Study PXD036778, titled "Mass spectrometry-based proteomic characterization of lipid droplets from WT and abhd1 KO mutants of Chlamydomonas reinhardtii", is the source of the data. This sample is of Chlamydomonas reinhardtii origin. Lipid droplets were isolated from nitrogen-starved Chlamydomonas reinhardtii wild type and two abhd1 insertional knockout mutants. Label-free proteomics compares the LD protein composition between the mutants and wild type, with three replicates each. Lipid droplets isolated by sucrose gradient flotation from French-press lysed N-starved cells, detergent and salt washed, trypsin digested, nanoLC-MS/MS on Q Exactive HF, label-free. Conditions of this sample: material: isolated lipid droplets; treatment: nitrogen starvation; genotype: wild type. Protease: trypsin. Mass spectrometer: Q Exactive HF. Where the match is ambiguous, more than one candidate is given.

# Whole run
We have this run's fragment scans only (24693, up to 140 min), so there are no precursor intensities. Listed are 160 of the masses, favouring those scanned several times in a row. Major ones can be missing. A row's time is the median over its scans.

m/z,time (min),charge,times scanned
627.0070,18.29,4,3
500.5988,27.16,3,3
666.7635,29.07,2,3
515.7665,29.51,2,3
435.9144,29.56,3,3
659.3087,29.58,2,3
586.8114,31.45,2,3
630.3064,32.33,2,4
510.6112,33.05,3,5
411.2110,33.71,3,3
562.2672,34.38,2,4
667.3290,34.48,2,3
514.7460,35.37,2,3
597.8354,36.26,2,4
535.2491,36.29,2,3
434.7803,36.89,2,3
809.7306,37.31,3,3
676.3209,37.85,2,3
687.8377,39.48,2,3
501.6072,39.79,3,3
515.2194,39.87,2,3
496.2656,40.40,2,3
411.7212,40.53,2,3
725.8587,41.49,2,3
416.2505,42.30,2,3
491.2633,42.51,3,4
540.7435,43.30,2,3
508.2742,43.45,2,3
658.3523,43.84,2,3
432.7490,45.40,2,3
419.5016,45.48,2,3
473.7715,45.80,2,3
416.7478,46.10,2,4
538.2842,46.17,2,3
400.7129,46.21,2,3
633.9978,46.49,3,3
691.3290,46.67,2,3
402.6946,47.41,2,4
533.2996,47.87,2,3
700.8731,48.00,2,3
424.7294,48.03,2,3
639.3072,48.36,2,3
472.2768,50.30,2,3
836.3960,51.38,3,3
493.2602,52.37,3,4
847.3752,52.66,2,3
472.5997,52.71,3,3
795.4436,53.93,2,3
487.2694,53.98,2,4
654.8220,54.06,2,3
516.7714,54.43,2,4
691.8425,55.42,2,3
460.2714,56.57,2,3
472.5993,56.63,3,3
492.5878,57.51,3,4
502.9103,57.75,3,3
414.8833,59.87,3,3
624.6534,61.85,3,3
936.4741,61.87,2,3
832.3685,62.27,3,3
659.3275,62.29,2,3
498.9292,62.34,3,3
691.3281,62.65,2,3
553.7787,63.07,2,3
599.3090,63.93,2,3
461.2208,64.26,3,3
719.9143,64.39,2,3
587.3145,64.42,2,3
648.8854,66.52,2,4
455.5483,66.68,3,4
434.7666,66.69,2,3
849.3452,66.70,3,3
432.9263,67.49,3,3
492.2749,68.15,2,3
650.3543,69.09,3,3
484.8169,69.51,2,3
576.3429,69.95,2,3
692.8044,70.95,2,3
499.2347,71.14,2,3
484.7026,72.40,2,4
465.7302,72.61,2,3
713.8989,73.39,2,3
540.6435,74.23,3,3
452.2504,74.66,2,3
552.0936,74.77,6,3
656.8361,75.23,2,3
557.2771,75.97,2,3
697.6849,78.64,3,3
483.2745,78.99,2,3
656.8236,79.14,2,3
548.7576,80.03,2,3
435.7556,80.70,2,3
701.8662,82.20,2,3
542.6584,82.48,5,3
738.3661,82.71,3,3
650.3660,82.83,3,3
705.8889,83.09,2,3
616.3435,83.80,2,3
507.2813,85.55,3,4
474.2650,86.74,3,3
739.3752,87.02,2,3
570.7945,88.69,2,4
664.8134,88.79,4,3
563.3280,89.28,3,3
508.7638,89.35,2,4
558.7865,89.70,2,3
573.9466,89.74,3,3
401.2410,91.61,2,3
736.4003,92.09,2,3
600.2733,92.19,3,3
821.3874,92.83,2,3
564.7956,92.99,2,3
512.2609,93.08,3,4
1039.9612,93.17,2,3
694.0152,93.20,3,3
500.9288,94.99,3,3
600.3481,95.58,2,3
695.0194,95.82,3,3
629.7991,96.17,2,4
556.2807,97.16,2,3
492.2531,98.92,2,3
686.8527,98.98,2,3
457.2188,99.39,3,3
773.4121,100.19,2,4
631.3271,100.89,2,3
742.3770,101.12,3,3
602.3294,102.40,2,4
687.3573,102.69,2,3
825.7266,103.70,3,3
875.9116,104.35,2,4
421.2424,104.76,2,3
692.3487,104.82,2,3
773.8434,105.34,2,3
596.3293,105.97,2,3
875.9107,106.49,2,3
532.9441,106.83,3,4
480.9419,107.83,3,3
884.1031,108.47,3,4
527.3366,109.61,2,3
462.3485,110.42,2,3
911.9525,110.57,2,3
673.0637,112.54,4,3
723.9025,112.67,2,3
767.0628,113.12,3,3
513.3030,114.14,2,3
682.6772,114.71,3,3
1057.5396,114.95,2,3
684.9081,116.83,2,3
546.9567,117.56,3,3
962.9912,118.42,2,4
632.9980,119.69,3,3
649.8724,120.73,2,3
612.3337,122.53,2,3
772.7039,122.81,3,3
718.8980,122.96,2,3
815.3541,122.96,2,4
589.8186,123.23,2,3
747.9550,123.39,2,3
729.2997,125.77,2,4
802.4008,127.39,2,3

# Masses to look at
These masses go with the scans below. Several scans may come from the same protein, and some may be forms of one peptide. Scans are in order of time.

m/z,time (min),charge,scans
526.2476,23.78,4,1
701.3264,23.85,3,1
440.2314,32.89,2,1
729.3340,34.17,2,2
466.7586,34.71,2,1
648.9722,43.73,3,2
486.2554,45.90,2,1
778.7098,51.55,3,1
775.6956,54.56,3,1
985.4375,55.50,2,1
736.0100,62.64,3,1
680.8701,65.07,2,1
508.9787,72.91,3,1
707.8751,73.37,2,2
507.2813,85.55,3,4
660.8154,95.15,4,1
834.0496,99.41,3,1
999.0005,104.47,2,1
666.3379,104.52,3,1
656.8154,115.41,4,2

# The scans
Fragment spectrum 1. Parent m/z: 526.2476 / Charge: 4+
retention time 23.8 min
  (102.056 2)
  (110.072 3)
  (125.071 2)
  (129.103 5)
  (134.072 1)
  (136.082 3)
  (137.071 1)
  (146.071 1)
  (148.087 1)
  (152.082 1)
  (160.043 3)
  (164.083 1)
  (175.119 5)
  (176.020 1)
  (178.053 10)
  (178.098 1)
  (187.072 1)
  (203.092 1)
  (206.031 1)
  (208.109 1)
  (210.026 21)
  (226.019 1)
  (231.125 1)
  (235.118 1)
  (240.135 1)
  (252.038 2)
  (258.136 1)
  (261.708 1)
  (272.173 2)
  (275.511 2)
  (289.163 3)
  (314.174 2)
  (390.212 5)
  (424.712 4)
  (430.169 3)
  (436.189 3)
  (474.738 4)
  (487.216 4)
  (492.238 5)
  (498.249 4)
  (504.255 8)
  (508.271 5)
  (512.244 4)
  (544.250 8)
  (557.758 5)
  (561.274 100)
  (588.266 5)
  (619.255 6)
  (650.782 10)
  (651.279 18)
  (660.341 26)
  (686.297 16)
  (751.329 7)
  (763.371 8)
Suggested sequence: TQKHDGC[+57.0215]LSSGEAAVGNTGGR, 90%
From: AB hydrolase-1 domain-containing protein (CHLRE_12g489200v5, A0A2K3D289)
Fragment annotation: 175.119 -> y1; 289.163 -> y3; 390.212 -> y4; 504.255 -> y5; 561.274 -> y6; 660.341 -> y7; 557.758 -> b10^2; 650.782 -> b12^2; 686.297 -> b13^2; 544.250 -> y6-17; 187.072 -> internal-GE; 102.056 -> immonium E; 110.072 -> immonium H

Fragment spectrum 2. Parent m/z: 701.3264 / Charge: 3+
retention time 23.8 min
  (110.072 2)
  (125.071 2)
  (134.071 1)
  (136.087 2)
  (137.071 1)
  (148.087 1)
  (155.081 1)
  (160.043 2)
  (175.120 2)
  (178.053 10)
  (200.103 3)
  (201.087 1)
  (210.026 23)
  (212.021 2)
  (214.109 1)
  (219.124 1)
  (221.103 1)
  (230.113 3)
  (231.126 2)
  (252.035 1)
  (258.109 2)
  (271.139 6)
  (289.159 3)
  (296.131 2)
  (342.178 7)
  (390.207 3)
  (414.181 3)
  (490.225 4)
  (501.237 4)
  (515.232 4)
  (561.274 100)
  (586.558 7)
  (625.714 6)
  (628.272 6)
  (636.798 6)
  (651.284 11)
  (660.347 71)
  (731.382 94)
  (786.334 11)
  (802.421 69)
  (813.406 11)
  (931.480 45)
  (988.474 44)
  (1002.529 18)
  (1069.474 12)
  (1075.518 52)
The same neutral mass as scan 1, at another charge and at about the same time. Recurring here: that scan's y1, y3, y4, y6 and y7.
Suggested sequence: TQKHDGC[+57.0215]LSSGEAAVGNTGGR, 99%
From: AB hydrolase-1 domain-containing protein (CHLRE_12g489200v5, A0A2K3D289)
Fragment annotation: 175.120 -> y1; 289.159 -> y3; 390.207 -> y4; 561.274 -> y6; 660.347 -> y7; 731.382 -> y8; 802.421 -> y9; 988.474 -> y11; 1075.518 -> y12; 230.113 -> b2; 414.181 -> b7^2; 201.087 -> internal-EA; 258.109 -> internal-GEA; 271.139 -> internal-VGN; 342.178 -> internal-AVGN; 110.072 -> immonium H

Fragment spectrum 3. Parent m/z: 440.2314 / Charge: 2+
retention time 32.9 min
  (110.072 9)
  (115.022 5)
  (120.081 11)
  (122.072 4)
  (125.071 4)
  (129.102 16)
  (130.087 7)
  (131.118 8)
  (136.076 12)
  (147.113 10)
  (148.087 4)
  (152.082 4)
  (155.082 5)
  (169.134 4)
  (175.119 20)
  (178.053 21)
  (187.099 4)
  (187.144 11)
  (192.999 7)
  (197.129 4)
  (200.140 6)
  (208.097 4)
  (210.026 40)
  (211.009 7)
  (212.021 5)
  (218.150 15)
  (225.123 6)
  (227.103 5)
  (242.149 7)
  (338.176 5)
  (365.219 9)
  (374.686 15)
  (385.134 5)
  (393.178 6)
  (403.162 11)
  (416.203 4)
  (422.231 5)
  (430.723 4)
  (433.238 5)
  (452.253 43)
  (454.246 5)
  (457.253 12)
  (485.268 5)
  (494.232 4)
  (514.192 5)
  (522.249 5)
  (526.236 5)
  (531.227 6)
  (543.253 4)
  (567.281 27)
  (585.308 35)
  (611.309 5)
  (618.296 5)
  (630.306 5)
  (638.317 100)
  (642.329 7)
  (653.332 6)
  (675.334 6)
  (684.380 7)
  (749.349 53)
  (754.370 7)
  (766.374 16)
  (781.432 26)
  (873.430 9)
Suggested sequence: LQADSFAK, 99%
From: Uncharacterized protein (CHLRE_04g223300v5, A8IT08)
Fragment annotation: 147.113 -> y1; 218.150 -> y2; 365.219 -> y3; 452.253 -> y4; 567.281 -> y5; 638.317 -> y6; 766.374 -> y7; 242.149 -> b2; 129.102 -> y1-18; 130.087 -> y1-17; 200.140 -> y2-18; 749.349 -> y7-17; 374.686 -> y7-18^2; 225.123 -> b2-17; 120.081 -> immonium F

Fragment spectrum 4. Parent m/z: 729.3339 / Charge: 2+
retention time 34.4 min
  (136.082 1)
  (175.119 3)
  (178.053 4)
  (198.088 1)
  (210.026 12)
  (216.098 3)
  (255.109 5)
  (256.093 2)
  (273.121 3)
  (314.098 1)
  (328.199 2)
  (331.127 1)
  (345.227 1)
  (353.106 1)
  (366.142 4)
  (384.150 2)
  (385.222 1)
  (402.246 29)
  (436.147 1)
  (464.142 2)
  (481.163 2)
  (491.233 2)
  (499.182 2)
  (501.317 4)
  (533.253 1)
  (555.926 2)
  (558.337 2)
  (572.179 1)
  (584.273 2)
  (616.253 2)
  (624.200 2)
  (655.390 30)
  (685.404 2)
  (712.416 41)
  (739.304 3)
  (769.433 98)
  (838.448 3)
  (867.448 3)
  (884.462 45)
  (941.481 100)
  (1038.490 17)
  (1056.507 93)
Suggested sequence: EGSQDGN[+0.9840]GGPGVGGLR, 99%
From: AB hydrolase-1 domain-containing protein (CHLRE_12g489200v5, A0A2K3D289)
Fragment annotation: 175.119 -> y1; 345.227 -> y3; 402.246 -> y4; 501.317 -> y5; 558.337 -> y6; 655.390 -> y7; 712.416 -> y8; 769.433 -> y9; 385.222 -> y9^2; 884.462 -> y10; 941.481 -> y11; 1056.507 -> y12; 328.199 -> y3-17; 1038.490 -> y12-18; 584.273 -> y13-17^2; 256.093 -> b3-18; 384.150 -> b4-18; 499.182 -> b5-18; 198.088 -> internal-SQ-18; 216.098 -> internal-SQ; 255.109 -> internal-GSQ-18; 273.121 -> internal-GSQ; 331.127 -> internal-SQD

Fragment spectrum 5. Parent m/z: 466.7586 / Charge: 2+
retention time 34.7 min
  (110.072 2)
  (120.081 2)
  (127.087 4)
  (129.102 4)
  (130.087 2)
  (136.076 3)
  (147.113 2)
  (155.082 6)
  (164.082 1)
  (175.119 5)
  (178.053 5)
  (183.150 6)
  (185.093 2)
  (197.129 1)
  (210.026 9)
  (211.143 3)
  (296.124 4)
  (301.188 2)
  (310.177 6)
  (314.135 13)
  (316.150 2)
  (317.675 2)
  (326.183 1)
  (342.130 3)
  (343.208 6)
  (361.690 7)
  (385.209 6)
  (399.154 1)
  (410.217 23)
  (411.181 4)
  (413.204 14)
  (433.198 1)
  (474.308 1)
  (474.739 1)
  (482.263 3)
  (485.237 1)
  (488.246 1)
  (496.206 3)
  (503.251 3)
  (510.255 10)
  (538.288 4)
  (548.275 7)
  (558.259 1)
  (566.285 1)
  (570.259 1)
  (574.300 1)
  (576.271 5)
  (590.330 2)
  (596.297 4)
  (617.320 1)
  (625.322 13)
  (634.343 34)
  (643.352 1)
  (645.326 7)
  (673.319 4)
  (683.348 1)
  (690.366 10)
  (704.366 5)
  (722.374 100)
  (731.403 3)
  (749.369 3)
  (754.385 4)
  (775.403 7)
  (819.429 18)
Suggested sequence: LPPSEVYK, 99%
From: Uncharacterized protein (CHLRE_04g223300v5, A8IT08)
Fragment annotation: 147.113 -> y1; 310.177 -> y2; 538.288 -> y4; 625.322 -> y5; 722.374 -> y6; 361.690 -> y6^2; 819.429 -> y7; 410.217 -> y7^2; 211.143 -> b2; 129.102 -> y1-18; 130.087 -> y1-17; 704.366 -> y6-18; 183.150 -> a2; 185.093 -> internal-PS; 296.124 -> internal-PSE-18; 314.135 -> internal-PSE; 316.150 -> internal-SEV; 413.204 -> internal-PSEV; 510.255 -> internal-PPSEV; 576.271 -> internal-PSEVY; 673.319 -> internal-PPSEVY; 136.076 -> immonium Y

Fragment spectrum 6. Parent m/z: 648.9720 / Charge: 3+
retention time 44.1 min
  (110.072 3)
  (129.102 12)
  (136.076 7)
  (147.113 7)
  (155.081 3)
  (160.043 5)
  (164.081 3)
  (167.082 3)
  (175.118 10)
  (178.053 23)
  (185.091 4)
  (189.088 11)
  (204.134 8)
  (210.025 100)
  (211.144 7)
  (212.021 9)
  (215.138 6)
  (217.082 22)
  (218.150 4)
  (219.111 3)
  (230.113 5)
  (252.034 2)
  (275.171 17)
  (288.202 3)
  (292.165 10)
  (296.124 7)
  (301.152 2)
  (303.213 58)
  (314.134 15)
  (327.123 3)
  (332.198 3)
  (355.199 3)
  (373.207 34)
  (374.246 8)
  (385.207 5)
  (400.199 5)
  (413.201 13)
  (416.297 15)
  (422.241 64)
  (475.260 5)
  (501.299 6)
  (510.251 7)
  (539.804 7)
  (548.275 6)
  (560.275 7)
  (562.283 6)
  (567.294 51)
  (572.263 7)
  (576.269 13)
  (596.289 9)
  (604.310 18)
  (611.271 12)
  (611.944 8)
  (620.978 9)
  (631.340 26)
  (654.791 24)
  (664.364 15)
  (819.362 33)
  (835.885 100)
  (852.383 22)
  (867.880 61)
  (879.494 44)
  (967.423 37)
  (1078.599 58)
Suggested sequence: LPPSEVYKDSM[+15.9949]DC[+47.9847]IRK, 40%; other, 60%
From: Uncharacterized protein (CHLRE_04g223300v5, A8IT08), if the peptide is right
Fragment annotation: 147.113 -> y1; 303.213 -> y2; 416.297 -> y3; 567.294 -> y4; 819.362 -> y13^2; 867.880 -> y14^2; 211.144 -> b2; 129.102 -> y1-18; 852.383 -> y7-64; 835.885 -> y14-64^2; 296.124 -> internal-PSE-18; 314.134 -> internal-PSE; 413.201 -> internal-PSEV; 510.251 -> internal-PPSEV; 576.269 -> internal-PSEVY; 136.076 -> immonium Y

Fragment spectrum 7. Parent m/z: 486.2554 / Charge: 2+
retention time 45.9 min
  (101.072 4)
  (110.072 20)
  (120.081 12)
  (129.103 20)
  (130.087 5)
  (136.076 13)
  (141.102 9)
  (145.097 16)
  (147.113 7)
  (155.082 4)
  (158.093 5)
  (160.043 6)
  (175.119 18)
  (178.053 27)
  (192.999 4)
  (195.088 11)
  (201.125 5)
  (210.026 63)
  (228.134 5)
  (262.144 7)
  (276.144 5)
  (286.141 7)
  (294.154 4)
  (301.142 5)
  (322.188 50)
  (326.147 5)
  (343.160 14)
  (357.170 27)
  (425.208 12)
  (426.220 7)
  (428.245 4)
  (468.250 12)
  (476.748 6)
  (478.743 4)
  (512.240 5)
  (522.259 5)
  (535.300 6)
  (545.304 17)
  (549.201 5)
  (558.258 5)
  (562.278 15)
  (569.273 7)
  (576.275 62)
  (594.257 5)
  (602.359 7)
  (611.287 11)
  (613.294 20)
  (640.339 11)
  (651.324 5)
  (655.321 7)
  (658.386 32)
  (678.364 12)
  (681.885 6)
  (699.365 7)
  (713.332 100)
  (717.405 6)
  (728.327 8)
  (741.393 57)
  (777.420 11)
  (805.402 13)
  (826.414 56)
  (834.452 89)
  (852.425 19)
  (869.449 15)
Suggested sequence: HGVQLDFR, 99%
From: AB hydrolase-1 domain-containing protein (CHLRE_12g489200v5, A0A2K3D289)
Fragment annotation: 175.119 -> y1; 322.188 -> y2; 678.364 -> y5; 777.420 -> y6; 834.452 -> y7; 195.088 -> b2; 294.154 -> b3; 535.300 -> b5; 158.093 -> y1-17; 276.144 -> b3-18; 101.072 -> immonium Q; 110.072 -> immonium H; 120.081 -> immonium F

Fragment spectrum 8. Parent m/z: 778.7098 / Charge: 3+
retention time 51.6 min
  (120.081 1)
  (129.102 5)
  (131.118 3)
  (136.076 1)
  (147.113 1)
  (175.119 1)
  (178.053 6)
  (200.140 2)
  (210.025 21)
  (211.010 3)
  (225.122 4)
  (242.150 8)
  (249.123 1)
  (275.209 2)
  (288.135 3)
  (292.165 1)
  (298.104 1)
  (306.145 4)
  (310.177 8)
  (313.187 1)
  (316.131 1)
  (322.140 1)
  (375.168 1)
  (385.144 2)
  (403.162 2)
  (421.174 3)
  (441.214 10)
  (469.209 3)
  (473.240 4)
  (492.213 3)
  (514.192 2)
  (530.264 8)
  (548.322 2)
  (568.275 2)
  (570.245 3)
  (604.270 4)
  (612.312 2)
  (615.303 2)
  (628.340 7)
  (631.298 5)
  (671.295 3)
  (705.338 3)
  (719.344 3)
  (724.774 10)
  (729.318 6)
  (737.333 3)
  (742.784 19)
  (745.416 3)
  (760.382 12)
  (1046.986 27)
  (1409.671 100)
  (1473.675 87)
Suggested sequence: LQADSFAKPQYSSTM[+15.9949]DC[+57.0215]LKK, 90%
From: Uncharacterized protein (CHLRE_04g223300v5, A8IT08)
Fragment annotation: 147.113 -> y1; 275.209 -> y2; 548.322 -> y4; 1473.675 -> y12; 737.333 -> y12^2; 1046.986 -> y18^2; 242.150 -> b2; 313.187 -> b3; 129.102 -> y1-18; 1409.671 -> y12-64; 705.338 -> y12-64^2; 225.122 -> b2-17; 288.135 -> internal-SFA-18; 306.145 -> internal-SFA; 421.174 -> internal-ADSF; 120.081 -> immonium F; 136.076 -> immonium Y

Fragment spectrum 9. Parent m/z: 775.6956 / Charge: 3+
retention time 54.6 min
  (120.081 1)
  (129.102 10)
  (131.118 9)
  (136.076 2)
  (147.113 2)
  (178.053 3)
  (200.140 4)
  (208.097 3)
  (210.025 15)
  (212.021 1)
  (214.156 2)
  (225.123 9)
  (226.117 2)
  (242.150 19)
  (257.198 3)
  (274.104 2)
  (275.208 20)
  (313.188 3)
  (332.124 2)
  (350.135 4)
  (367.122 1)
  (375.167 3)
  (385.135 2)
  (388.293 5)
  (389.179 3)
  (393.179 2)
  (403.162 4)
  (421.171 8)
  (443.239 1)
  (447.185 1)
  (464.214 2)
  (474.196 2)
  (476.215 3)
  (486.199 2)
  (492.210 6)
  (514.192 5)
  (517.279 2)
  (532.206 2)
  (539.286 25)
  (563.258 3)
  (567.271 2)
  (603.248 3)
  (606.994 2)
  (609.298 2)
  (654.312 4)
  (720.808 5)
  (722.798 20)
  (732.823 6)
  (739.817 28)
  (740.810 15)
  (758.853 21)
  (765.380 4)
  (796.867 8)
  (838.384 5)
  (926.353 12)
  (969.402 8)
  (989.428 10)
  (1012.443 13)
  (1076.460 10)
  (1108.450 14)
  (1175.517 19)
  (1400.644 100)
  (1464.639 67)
Compared with scan 8, the neutral mass is about 9.04 Da lighter. The peaks in common include that scan's b2, b3, y1 and y2. Shifted by that mass, divided by the ion's charge: scan 8's y4 to 539.286, y12 to 1464.639, y12^2 to 732.823.
Suggested sequence: LQADSFAKPQYSSTM[+15.9949]DC[+47.9847]LKK, 90%
From: Uncharacterized protein (CHLRE_04g223300v5, A8IT08)
Fragment annotation: 147.113 -> y1; 275.208 -> y2; 388.293 -> y3; 539.286 -> y4; 654.312 -> y5; 989.428 -> y8; 1076.460 -> y9; 1464.639 -> y12; 732.823 -> y12^2; 796.867 -> y13^2; 242.150 -> b2; 313.188 -> b3; 969.402 -> b17^2; 129.102 -> y1-18; 257.198 -> y2-18; 1400.644 -> y12-64; 225.123 -> b2-17; 214.156 -> a2; 274.104 -> internal-ADS; 332.124 -> internal-DSF-18; 350.135 -> internal-DSF; 389.179 -> internal-PQY; 393.179 -> internal-C[+47.9847]LK; 421.171 -> internal-ADSF; 476.215 -> internal-PQYS; 517.279 -> internal-KPQY; 120.081 -> immonium F; 136.076 -> immonium Y

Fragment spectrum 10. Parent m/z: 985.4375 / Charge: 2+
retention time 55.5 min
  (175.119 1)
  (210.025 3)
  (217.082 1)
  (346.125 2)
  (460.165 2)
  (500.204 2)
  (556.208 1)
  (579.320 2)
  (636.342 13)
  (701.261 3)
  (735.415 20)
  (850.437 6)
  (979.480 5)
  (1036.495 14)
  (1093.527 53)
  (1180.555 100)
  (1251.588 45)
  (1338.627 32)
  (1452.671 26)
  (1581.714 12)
Suggested sequence: TASEENSASGGEDVGGYLAR, 99%
From: AB hydrolase-1 domain-containing protein (CHLRE_12g489200v5, A0A2K3D289)
Fragment annotation: 175.119 -> y1; 579.320 -> y5; 636.342 -> y6; 735.415 -> y7; 850.437 -> y8; 979.480 -> y9; 1036.495 -> y10; 1093.527 -> y11; 1180.555 -> y12; 1251.588 -> y13; 1338.627 -> y14; 1452.671 -> y15; 1581.714 -> y16; 500.204 -> b5-18; 701.261 -> b7-18; 217.082 -> internal-SE; 346.125 -> internal-SEE; 460.165 -> internal-SEEN

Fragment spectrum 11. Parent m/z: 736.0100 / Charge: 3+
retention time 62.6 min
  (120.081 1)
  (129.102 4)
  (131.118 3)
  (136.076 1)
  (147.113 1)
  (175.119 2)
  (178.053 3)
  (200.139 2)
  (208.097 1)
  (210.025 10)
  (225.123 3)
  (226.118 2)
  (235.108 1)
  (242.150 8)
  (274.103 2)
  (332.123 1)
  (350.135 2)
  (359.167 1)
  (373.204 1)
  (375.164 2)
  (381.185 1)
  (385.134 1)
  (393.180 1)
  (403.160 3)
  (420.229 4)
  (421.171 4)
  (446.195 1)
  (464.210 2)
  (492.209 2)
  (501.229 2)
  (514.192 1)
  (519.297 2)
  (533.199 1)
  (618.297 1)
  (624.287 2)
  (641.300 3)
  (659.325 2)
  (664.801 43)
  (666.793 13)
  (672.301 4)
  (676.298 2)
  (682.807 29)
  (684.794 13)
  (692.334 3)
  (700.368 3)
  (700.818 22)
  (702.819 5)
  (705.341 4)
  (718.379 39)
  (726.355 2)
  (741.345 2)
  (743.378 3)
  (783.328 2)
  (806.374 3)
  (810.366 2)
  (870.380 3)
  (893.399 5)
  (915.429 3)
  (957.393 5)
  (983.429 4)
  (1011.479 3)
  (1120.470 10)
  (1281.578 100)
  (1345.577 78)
Compared with scan 8, the neutral mass is about 128.10 Da lighter. Recurring here: that scan's b2 and y1. Shifted by that mass: scan 8's y4 to 420.229 (y3 here), y12 to 1345.577 (y11 here).
Suggested sequence: LQADSFAKPQYSSTM[+15.9949]DC[+57.0215]LK, 90%
From: Uncharacterized protein (CHLRE_04g223300v5, A8IT08)
Fragment annotation: 147.113 -> y1; 420.229 -> y3; 783.328 -> y6; 870.380 -> y7; 957.393 -> y8; 1120.470 -> y9; 1345.577 -> y11; 242.150 -> b2; 129.102 -> y1-18; 806.374 -> y7-64; 893.399 -> y8-64; 1281.578 -> y11-64; 225.123 -> b2-17; 274.103 -> internal-ADS; 332.123 -> internal-DSF-18; 350.135 -> internal-DSF; 421.171 -> internal-ADSF; 120.081 -> immonium F; 136.076 -> immonium Y

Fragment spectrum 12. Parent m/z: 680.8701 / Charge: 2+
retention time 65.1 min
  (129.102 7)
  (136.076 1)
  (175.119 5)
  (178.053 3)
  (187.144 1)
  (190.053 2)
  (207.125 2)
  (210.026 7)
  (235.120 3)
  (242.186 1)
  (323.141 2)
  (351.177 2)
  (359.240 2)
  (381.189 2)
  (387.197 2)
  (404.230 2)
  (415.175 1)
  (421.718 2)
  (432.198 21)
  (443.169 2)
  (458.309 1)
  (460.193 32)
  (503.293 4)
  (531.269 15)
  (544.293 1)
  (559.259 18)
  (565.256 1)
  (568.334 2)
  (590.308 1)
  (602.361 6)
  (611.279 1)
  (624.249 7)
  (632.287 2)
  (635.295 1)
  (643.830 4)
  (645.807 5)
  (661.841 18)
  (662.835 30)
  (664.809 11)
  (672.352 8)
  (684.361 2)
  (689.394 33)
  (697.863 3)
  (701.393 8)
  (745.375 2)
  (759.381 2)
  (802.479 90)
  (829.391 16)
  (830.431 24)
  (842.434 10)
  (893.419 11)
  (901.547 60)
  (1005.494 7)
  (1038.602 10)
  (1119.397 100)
Suggested sequence: [-17.0265]-QNPHVISVVTQR, 99%
From: AB hydrolase-1 domain-containing protein (CHLRE_12g489200v5, A0A2K3D289)
Fragment annotation: 175.119 -> y1; 404.230 -> y3; 503.293 -> y4; 602.361 -> y5; 689.394 -> y6; 802.479 -> y7; 901.547 -> y8; 1038.602 -> y9; 568.334 -> y10^2; 323.141 -> b3; 460.193 -> b4; 559.259 -> b5; 672.352 -> b6; 759.381 -> b7; 387.197 -> y3-17; 443.169 -> b4-17; 432.198 -> a4; 531.269 -> a5; 207.125 -> internal-PH-28; 235.120 -> internal-PH

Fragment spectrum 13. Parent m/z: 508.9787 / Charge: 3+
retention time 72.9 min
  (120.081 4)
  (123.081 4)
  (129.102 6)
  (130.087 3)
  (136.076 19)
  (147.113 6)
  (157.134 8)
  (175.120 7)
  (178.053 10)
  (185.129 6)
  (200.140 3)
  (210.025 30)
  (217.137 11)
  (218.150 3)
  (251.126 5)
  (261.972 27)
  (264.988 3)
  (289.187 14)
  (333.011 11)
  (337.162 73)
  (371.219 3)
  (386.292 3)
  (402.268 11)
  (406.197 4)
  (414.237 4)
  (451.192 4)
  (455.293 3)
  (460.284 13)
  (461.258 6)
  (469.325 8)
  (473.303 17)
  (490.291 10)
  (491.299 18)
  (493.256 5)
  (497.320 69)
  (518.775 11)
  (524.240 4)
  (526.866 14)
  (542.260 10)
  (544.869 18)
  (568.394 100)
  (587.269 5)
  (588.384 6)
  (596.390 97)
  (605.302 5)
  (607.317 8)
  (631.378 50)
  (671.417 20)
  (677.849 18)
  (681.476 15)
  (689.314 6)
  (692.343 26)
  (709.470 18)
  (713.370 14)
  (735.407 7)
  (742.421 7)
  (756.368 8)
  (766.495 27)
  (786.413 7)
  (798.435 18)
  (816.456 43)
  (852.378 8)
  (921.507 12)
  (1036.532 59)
Suggested sequence: VRLQVLGQGTALAAK, 99%
From: Uncharacterized protein (CHLRE_04g223300v5, A8IT08)
Fragment annotation: 147.113 -> y1; 218.150 -> y2; 289.187 -> y3; 402.268 -> y4; 473.303 -> y5; 631.378 -> y7; 816.456 -> y9; 497.320 -> b4; 596.390 -> b5; 709.470 -> b6; 766.495 -> b7; 129.102 -> y1-18; 130.087 -> y1-17; 200.140 -> y2-18; 371.219 -> y8-18^2; 120.081 -> b2-17^2; 469.325 -> a4; 568.394 -> a5; 681.476 -> a6

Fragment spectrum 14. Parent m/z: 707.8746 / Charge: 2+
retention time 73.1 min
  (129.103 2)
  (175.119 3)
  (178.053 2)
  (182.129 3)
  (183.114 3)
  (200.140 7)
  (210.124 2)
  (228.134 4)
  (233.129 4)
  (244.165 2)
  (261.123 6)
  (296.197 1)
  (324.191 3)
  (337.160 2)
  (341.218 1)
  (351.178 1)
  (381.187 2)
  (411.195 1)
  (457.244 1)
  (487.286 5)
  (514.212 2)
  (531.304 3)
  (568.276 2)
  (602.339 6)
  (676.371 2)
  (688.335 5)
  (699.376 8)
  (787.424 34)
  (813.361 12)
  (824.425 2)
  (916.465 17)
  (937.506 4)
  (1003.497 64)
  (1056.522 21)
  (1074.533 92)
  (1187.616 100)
Suggested sequence: QVIASEGQAGLWR, 99%
From: a variant or close relative of Uncharacterized protein (CHLRE_04g223300v5, A8IT08)
Fragment annotation: 175.119 -> y1; 531.304 -> y4; 602.339 -> y5; 787.424 -> y7; 916.465 -> y8; 1003.497 -> y9; 1074.533 -> y10; 1187.616 -> y11; 228.134 -> b2; 341.218 -> b3; 1056.522 -> y10-18; 210.124 -> b2-18; 324.191 -> b3-17; 200.140 -> a2

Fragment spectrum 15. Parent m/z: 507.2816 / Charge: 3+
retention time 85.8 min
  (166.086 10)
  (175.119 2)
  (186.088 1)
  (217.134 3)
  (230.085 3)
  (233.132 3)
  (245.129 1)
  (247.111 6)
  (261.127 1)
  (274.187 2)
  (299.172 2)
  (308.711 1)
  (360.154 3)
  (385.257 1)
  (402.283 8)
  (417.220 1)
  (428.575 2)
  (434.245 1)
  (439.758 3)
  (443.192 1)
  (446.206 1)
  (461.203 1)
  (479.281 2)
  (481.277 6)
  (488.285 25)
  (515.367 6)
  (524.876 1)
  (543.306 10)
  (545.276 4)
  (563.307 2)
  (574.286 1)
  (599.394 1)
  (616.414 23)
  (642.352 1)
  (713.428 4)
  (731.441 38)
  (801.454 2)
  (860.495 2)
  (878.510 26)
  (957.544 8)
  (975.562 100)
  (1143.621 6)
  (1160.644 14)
Suggested sequence: VM[+15.9949]IGQPFDTIKVR, 99%
From: Uncharacterized protein (CHLRE_04g223300v5, A8IT08)
Fragment annotation: 175.119 -> y1; 274.187 -> y2; 402.283 -> y3; 515.367 -> y4; 616.414 -> y5; 308.711 -> y5^2; 731.441 -> y6; 878.510 -> y7; 439.758 -> y7^2; 975.562 -> y8; 488.285 -> y8^2; 1160.644 -> y10; 247.111 -> b2; 417.220 -> b4; 545.276 -> b5; 385.257 -> y3-17; 599.394 -> y5-17; 713.428 -> y6-18; 860.495 -> y7-18; 957.544 -> y8-18; 479.281 -> y8-18^2; 543.306 -> y9-18^2; 1143.621 -> y10-17; 481.277 -> b5-64; 186.088 -> internal-GQ; 217.134 -> internal-PF-28; 233.132 -> internal-M[+15.9949]I-28; 245.129 -> internal-PF; 261.127 -> internal-M[+15.9949]I; 299.172 -> internal-IGQ; 360.154 -> internal-PFD; 446.206 -> internal-M[+15.9949]IGQ; 461.203 -> internal-PFDT; 574.286 -> internal-PFDTI

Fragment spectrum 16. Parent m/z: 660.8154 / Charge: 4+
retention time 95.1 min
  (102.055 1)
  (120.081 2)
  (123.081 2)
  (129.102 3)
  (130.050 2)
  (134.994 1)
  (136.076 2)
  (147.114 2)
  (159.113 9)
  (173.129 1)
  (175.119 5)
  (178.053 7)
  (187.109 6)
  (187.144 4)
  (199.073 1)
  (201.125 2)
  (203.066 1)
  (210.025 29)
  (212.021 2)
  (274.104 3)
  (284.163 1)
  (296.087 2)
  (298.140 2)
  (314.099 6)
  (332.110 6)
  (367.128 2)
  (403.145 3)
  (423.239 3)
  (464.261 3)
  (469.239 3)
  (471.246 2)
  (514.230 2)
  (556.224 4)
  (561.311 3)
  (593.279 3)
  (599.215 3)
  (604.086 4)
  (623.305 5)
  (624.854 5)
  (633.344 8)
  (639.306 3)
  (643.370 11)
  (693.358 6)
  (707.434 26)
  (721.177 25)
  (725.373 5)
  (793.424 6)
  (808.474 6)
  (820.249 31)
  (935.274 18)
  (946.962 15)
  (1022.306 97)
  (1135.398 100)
Suggested sequence: [+42.0106]-SSDAMTINESLM[+15.9949]EVEHTPAVHKR, 90%
From: Uncharacterized protein (CHLRE_04g223300v5, A8IT08)
Fragment annotation: 175.119 -> y1; 707.434 -> y6; 808.474 -> y7; 725.373 -> y12^2; 946.962 -> y16^2; 130.050 -> b1; 332.110 -> b3; 403.145 -> b4; 423.239 -> y3-17; 464.261 -> y8-18^2; 199.073 -> b2-18; 314.099 -> b3-18; 102.055 -> a1

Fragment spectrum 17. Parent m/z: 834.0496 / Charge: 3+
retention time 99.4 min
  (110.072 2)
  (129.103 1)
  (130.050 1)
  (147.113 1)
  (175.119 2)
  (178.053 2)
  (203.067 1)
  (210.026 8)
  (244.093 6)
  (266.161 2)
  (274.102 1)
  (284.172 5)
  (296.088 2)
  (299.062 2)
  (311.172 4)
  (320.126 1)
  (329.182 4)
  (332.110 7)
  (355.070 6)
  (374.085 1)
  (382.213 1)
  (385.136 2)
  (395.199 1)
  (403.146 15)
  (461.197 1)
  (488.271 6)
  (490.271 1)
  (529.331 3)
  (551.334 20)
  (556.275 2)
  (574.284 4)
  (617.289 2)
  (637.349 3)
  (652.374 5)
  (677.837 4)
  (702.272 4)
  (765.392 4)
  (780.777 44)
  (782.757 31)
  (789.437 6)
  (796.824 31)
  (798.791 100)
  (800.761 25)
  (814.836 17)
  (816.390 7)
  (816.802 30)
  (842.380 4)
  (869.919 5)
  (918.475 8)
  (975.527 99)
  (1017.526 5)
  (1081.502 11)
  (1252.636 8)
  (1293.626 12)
Against scan 16, the neutral mass is about 140.11 Da lighter. Recurring here: that scan's b1, b3 and b4.
Suggested sequence: [+42.0106]-SSDAM[+15.9949]TINESLM[+15.9949]EVEHTPAVHK, 90%
From: Uncharacterized protein (CHLRE_04g223300v5, A8IT08)
Fragment annotation: 147.113 -> y1; 284.172 -> y2; 551.334 -> y5; 652.374 -> y6; 789.437 -> y7; 918.475 -> y8; 1293.626 -> y11; 130.050 -> b1; 332.110 -> b3; 403.146 -> b4; 129.103 -> y1-18; 266.161 -> y2-18; 385.136 -> b4-18; 110.072 -> immonium H

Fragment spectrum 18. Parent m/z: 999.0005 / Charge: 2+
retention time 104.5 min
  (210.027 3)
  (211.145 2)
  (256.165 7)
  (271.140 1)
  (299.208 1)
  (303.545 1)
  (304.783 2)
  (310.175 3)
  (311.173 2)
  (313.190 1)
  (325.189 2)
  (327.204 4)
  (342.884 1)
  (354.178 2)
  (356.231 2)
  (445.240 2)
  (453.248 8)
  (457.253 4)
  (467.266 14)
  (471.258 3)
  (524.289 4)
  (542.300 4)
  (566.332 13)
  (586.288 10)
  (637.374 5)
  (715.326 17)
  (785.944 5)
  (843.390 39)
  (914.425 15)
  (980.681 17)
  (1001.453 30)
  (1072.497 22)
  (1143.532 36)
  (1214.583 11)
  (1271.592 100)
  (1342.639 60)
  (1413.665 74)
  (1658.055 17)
Suggested sequence: AALAGTVAAGAAASAGAEEFYK, 99%
From: Uncharacterized protein (CHLRE_04g223300v5, A8IT08)
Fragment annotation: 310.175 -> y2; 457.253 -> y3; 586.288 -> y4; 715.326 -> y5; 843.390 -> y7; 914.425 -> y8; 1001.453 -> y9; 1072.497 -> y10; 1143.532 -> y11; 1214.583 -> y12; 1271.592 -> y13; 1342.639 -> y14; 1413.665 -> y15; 256.165 -> b3; 327.204 -> b4; 467.266 -> b6-18; 566.332 -> b7-18; 637.374 -> b8-18; 299.208 -> a4; 271.140 -> internal-AAGA; 313.190 -> internal-ALAG

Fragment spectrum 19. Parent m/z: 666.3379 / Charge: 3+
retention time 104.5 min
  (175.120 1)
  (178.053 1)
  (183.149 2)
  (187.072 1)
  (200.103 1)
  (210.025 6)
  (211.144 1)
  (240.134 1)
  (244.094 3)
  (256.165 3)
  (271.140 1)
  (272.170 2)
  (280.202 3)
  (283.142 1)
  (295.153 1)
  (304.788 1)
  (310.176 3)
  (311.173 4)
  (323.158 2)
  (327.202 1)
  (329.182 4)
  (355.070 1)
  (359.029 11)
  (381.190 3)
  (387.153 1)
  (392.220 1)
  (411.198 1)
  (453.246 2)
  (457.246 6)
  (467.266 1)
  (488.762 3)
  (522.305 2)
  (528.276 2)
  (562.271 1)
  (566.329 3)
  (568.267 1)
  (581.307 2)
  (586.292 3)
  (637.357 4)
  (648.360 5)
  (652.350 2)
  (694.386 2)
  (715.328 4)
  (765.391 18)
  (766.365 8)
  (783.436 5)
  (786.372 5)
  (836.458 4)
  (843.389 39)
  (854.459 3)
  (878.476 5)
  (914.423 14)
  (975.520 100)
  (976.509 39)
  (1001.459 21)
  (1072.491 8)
The same neutral mass as scan 18, at another charge and at about the same time. Shared peaks include that scan's y2, y3, y4, y5, y7, y8, y9 and y10.
Suggested sequence: AALAGTVAAGAAASAGAEEFYK, 99%
From: Uncharacterized protein (CHLRE_04g223300v5, A8IT08)
Fragment annotation: 310.176 -> y2; 457.246 -> y3; 586.292 -> y4; 715.328 -> y5; 786.372 -> y6; 843.389 -> y7; 914.423 -> y8; 1001.459 -> y9; 1072.491 -> y10; 256.165 -> b3; 327.202 -> b4; 783.436 -> b10; 568.267 -> y4-18; 467.266 -> b6-18; 566.329 -> b7-18; 637.357 -> b8-18; 836.458 -> b11-18; 200.103 -> internal-AAG; 271.140 -> internal-AAGA; 329.182 -> internal-AGTV; 387.153 -> internal-GAEE

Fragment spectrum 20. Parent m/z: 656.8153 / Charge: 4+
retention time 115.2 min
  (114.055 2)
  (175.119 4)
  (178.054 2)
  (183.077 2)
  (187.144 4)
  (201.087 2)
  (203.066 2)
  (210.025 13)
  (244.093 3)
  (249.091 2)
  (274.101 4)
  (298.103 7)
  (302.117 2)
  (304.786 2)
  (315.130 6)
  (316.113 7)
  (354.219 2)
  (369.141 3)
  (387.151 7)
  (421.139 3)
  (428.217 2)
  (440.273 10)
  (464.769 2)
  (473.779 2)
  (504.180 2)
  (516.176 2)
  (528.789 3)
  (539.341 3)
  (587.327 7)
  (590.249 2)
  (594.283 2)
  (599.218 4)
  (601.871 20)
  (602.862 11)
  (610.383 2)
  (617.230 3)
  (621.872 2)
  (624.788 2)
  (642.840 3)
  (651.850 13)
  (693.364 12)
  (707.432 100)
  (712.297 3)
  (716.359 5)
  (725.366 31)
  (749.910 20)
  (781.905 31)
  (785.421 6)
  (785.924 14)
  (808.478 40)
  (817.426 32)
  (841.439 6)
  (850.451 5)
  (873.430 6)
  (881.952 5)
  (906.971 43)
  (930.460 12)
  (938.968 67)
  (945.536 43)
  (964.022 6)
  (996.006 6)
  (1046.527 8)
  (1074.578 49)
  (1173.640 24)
Suggested sequence: [+42.0106]-ASDAM[+15.9949]TINEALM[+15.9949]EVEHTPAVHKR, 99%
From: a variant or close relative of Uncharacterized protein (CHLRE_04g223300v5, A8IT08)
Fragment annotation: 175.119 -> y1; 440.273 -> y3; 539.341 -> y4; 610.383 -> y5; 707.432 -> y6; 354.219 -> y6^2; 808.478 -> y7; 945.536 -> y8; 1074.578 -> y9; 1173.640 -> y10; 587.327 -> y10^2; 651.850 -> y11^2; 725.366 -> y12^2; 781.905 -> y13^2; 817.426 -> y14^2; 881.952 -> y15^2; 938.968 -> y16^2; 114.055 -> b1; 201.087 -> b2; 316.113 -> b3; 387.151 -> b4; 528.789 -> y9-18^2; 642.840 -> y11-18^2; 693.364 -> y12-64^2; 716.359 -> y12-18^2; 749.910 -> y13-64^2; 873.430 -> y15-17^2; 906.971 -> y16-64^2; 930.460 -> y16-17^2; 183.077 -> b2-18; 298.103 -> b3-18; 369.141 -> b4-18; 516.176 -> b5-18; 203.066 -> internal-SD; 244.093 -> internal-NE; 249.091 -> internal-M[+15.9949]T; 274.101 -> internal-SDA; 315.130 -> internal-NEA; 421.139 -> internal-SDAM[+15.9949]; 428.217 -> internal-INEA

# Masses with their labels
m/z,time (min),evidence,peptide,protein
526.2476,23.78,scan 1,TQKHDGC[+57.0215]LSSGEAAVGNTGGR,AB hydrolase-1 domain-containing protein (A0A2K3D289)
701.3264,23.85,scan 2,TQKHDGC[+57.0215]LSSGEAAVGNTGGR,AB hydrolase-1 domain-containing protein (A0A2K3D289)
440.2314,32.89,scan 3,LQADSFAK,Uncharacterized protein (A8IT08)
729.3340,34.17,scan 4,EGSQDGN[+0.9840]GGPGVGGLR,AB hydrolase-1 domain-containing protein (A0A2K3D289)
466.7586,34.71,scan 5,LPPSEVYK,Uncharacterized protein (A8IT08)
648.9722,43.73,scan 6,LPPSEVYKDSM[+15.9949]DC[+47.9847]IRK (only a guess),"Uncharacterized protein (A8IT08), if the peptide is right"
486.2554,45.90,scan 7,HGVQLDFR,AB hydrolase-1 domain-containing protein (A0A2K3D289)
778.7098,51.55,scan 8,LQADSFAKPQYSSTM[+15.9949]DC[+57.0215]LKK,Uncharacterized protein (A8IT08)
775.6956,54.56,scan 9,LQADSFAKPQYSSTM[+15.9949]DC[+47.9847]LKK,Uncharacterized protein (A8IT08)
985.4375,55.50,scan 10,TASEENSASGGEDVGGYLAR,AB hydrolase-1 domain-containing protein (A0A2K3D289)
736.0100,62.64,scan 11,LQADSFAKPQYSSTM[+15.9949]DC[+57.0215]LK,Uncharacterized protein (A8IT08)
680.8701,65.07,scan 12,[-17.0265]-QNPHVISVVTQR,AB hydrolase-1 domain-containing protein (A0A2K3D289)
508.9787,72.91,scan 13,VRLQVLGQGTALAAK,Uncharacterized protein (A8IT08)
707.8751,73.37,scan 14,QVIASEGQAGLWR,a variant or close relative of Uncharacterized protein (A8IT08)
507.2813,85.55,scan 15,VM[+15.9949]IGQPFDTIKVR,Uncharacterized protein (A8IT08)
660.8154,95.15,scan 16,[+42.0106]-SSDAMTINESLM[+15.9949]EVEHTPAVHKR,Uncharacterized protein (A8IT08)
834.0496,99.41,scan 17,[+42.0106]-SSDAM[+15.9949]TINESLM[+15.9949]EVEHTPAVHK,Uncharacterized protein (A8IT08)
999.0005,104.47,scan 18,AALAGTVAAGAAASAGAEEFYK,Uncharacterized protein (A8IT08)
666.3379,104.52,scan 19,AALAGTVAAGAAASAGAEEFYK,Uncharacterized protein (A8IT08)
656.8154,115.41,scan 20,[+42.0106]-ASDAM[+15.9949]TINEALM[+15.9949]EVEHTPAVHKR,a variant or close relative of Uncharacterized protein (A8IT08)

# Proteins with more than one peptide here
- Scans 1, 2, 4, 7, 10 and 12: 5 peptides of AB hydrolase-1 domain-containing protein (CHLRE_12g489200v5, A0A2K3D289). These scans cover residues 199-219, 256-275, 448-455, 525-536 and 597-612 of its 622 residues.
- Scans 3, 5, 8, 9, 11, 13, 14, 15, 16, 17, 18, 19 and 20: 11 peptides of Uncharacterized protein (CHLRE_04g223300v5, A8IT08) or of its close relatives. Scan 6 may belong here too.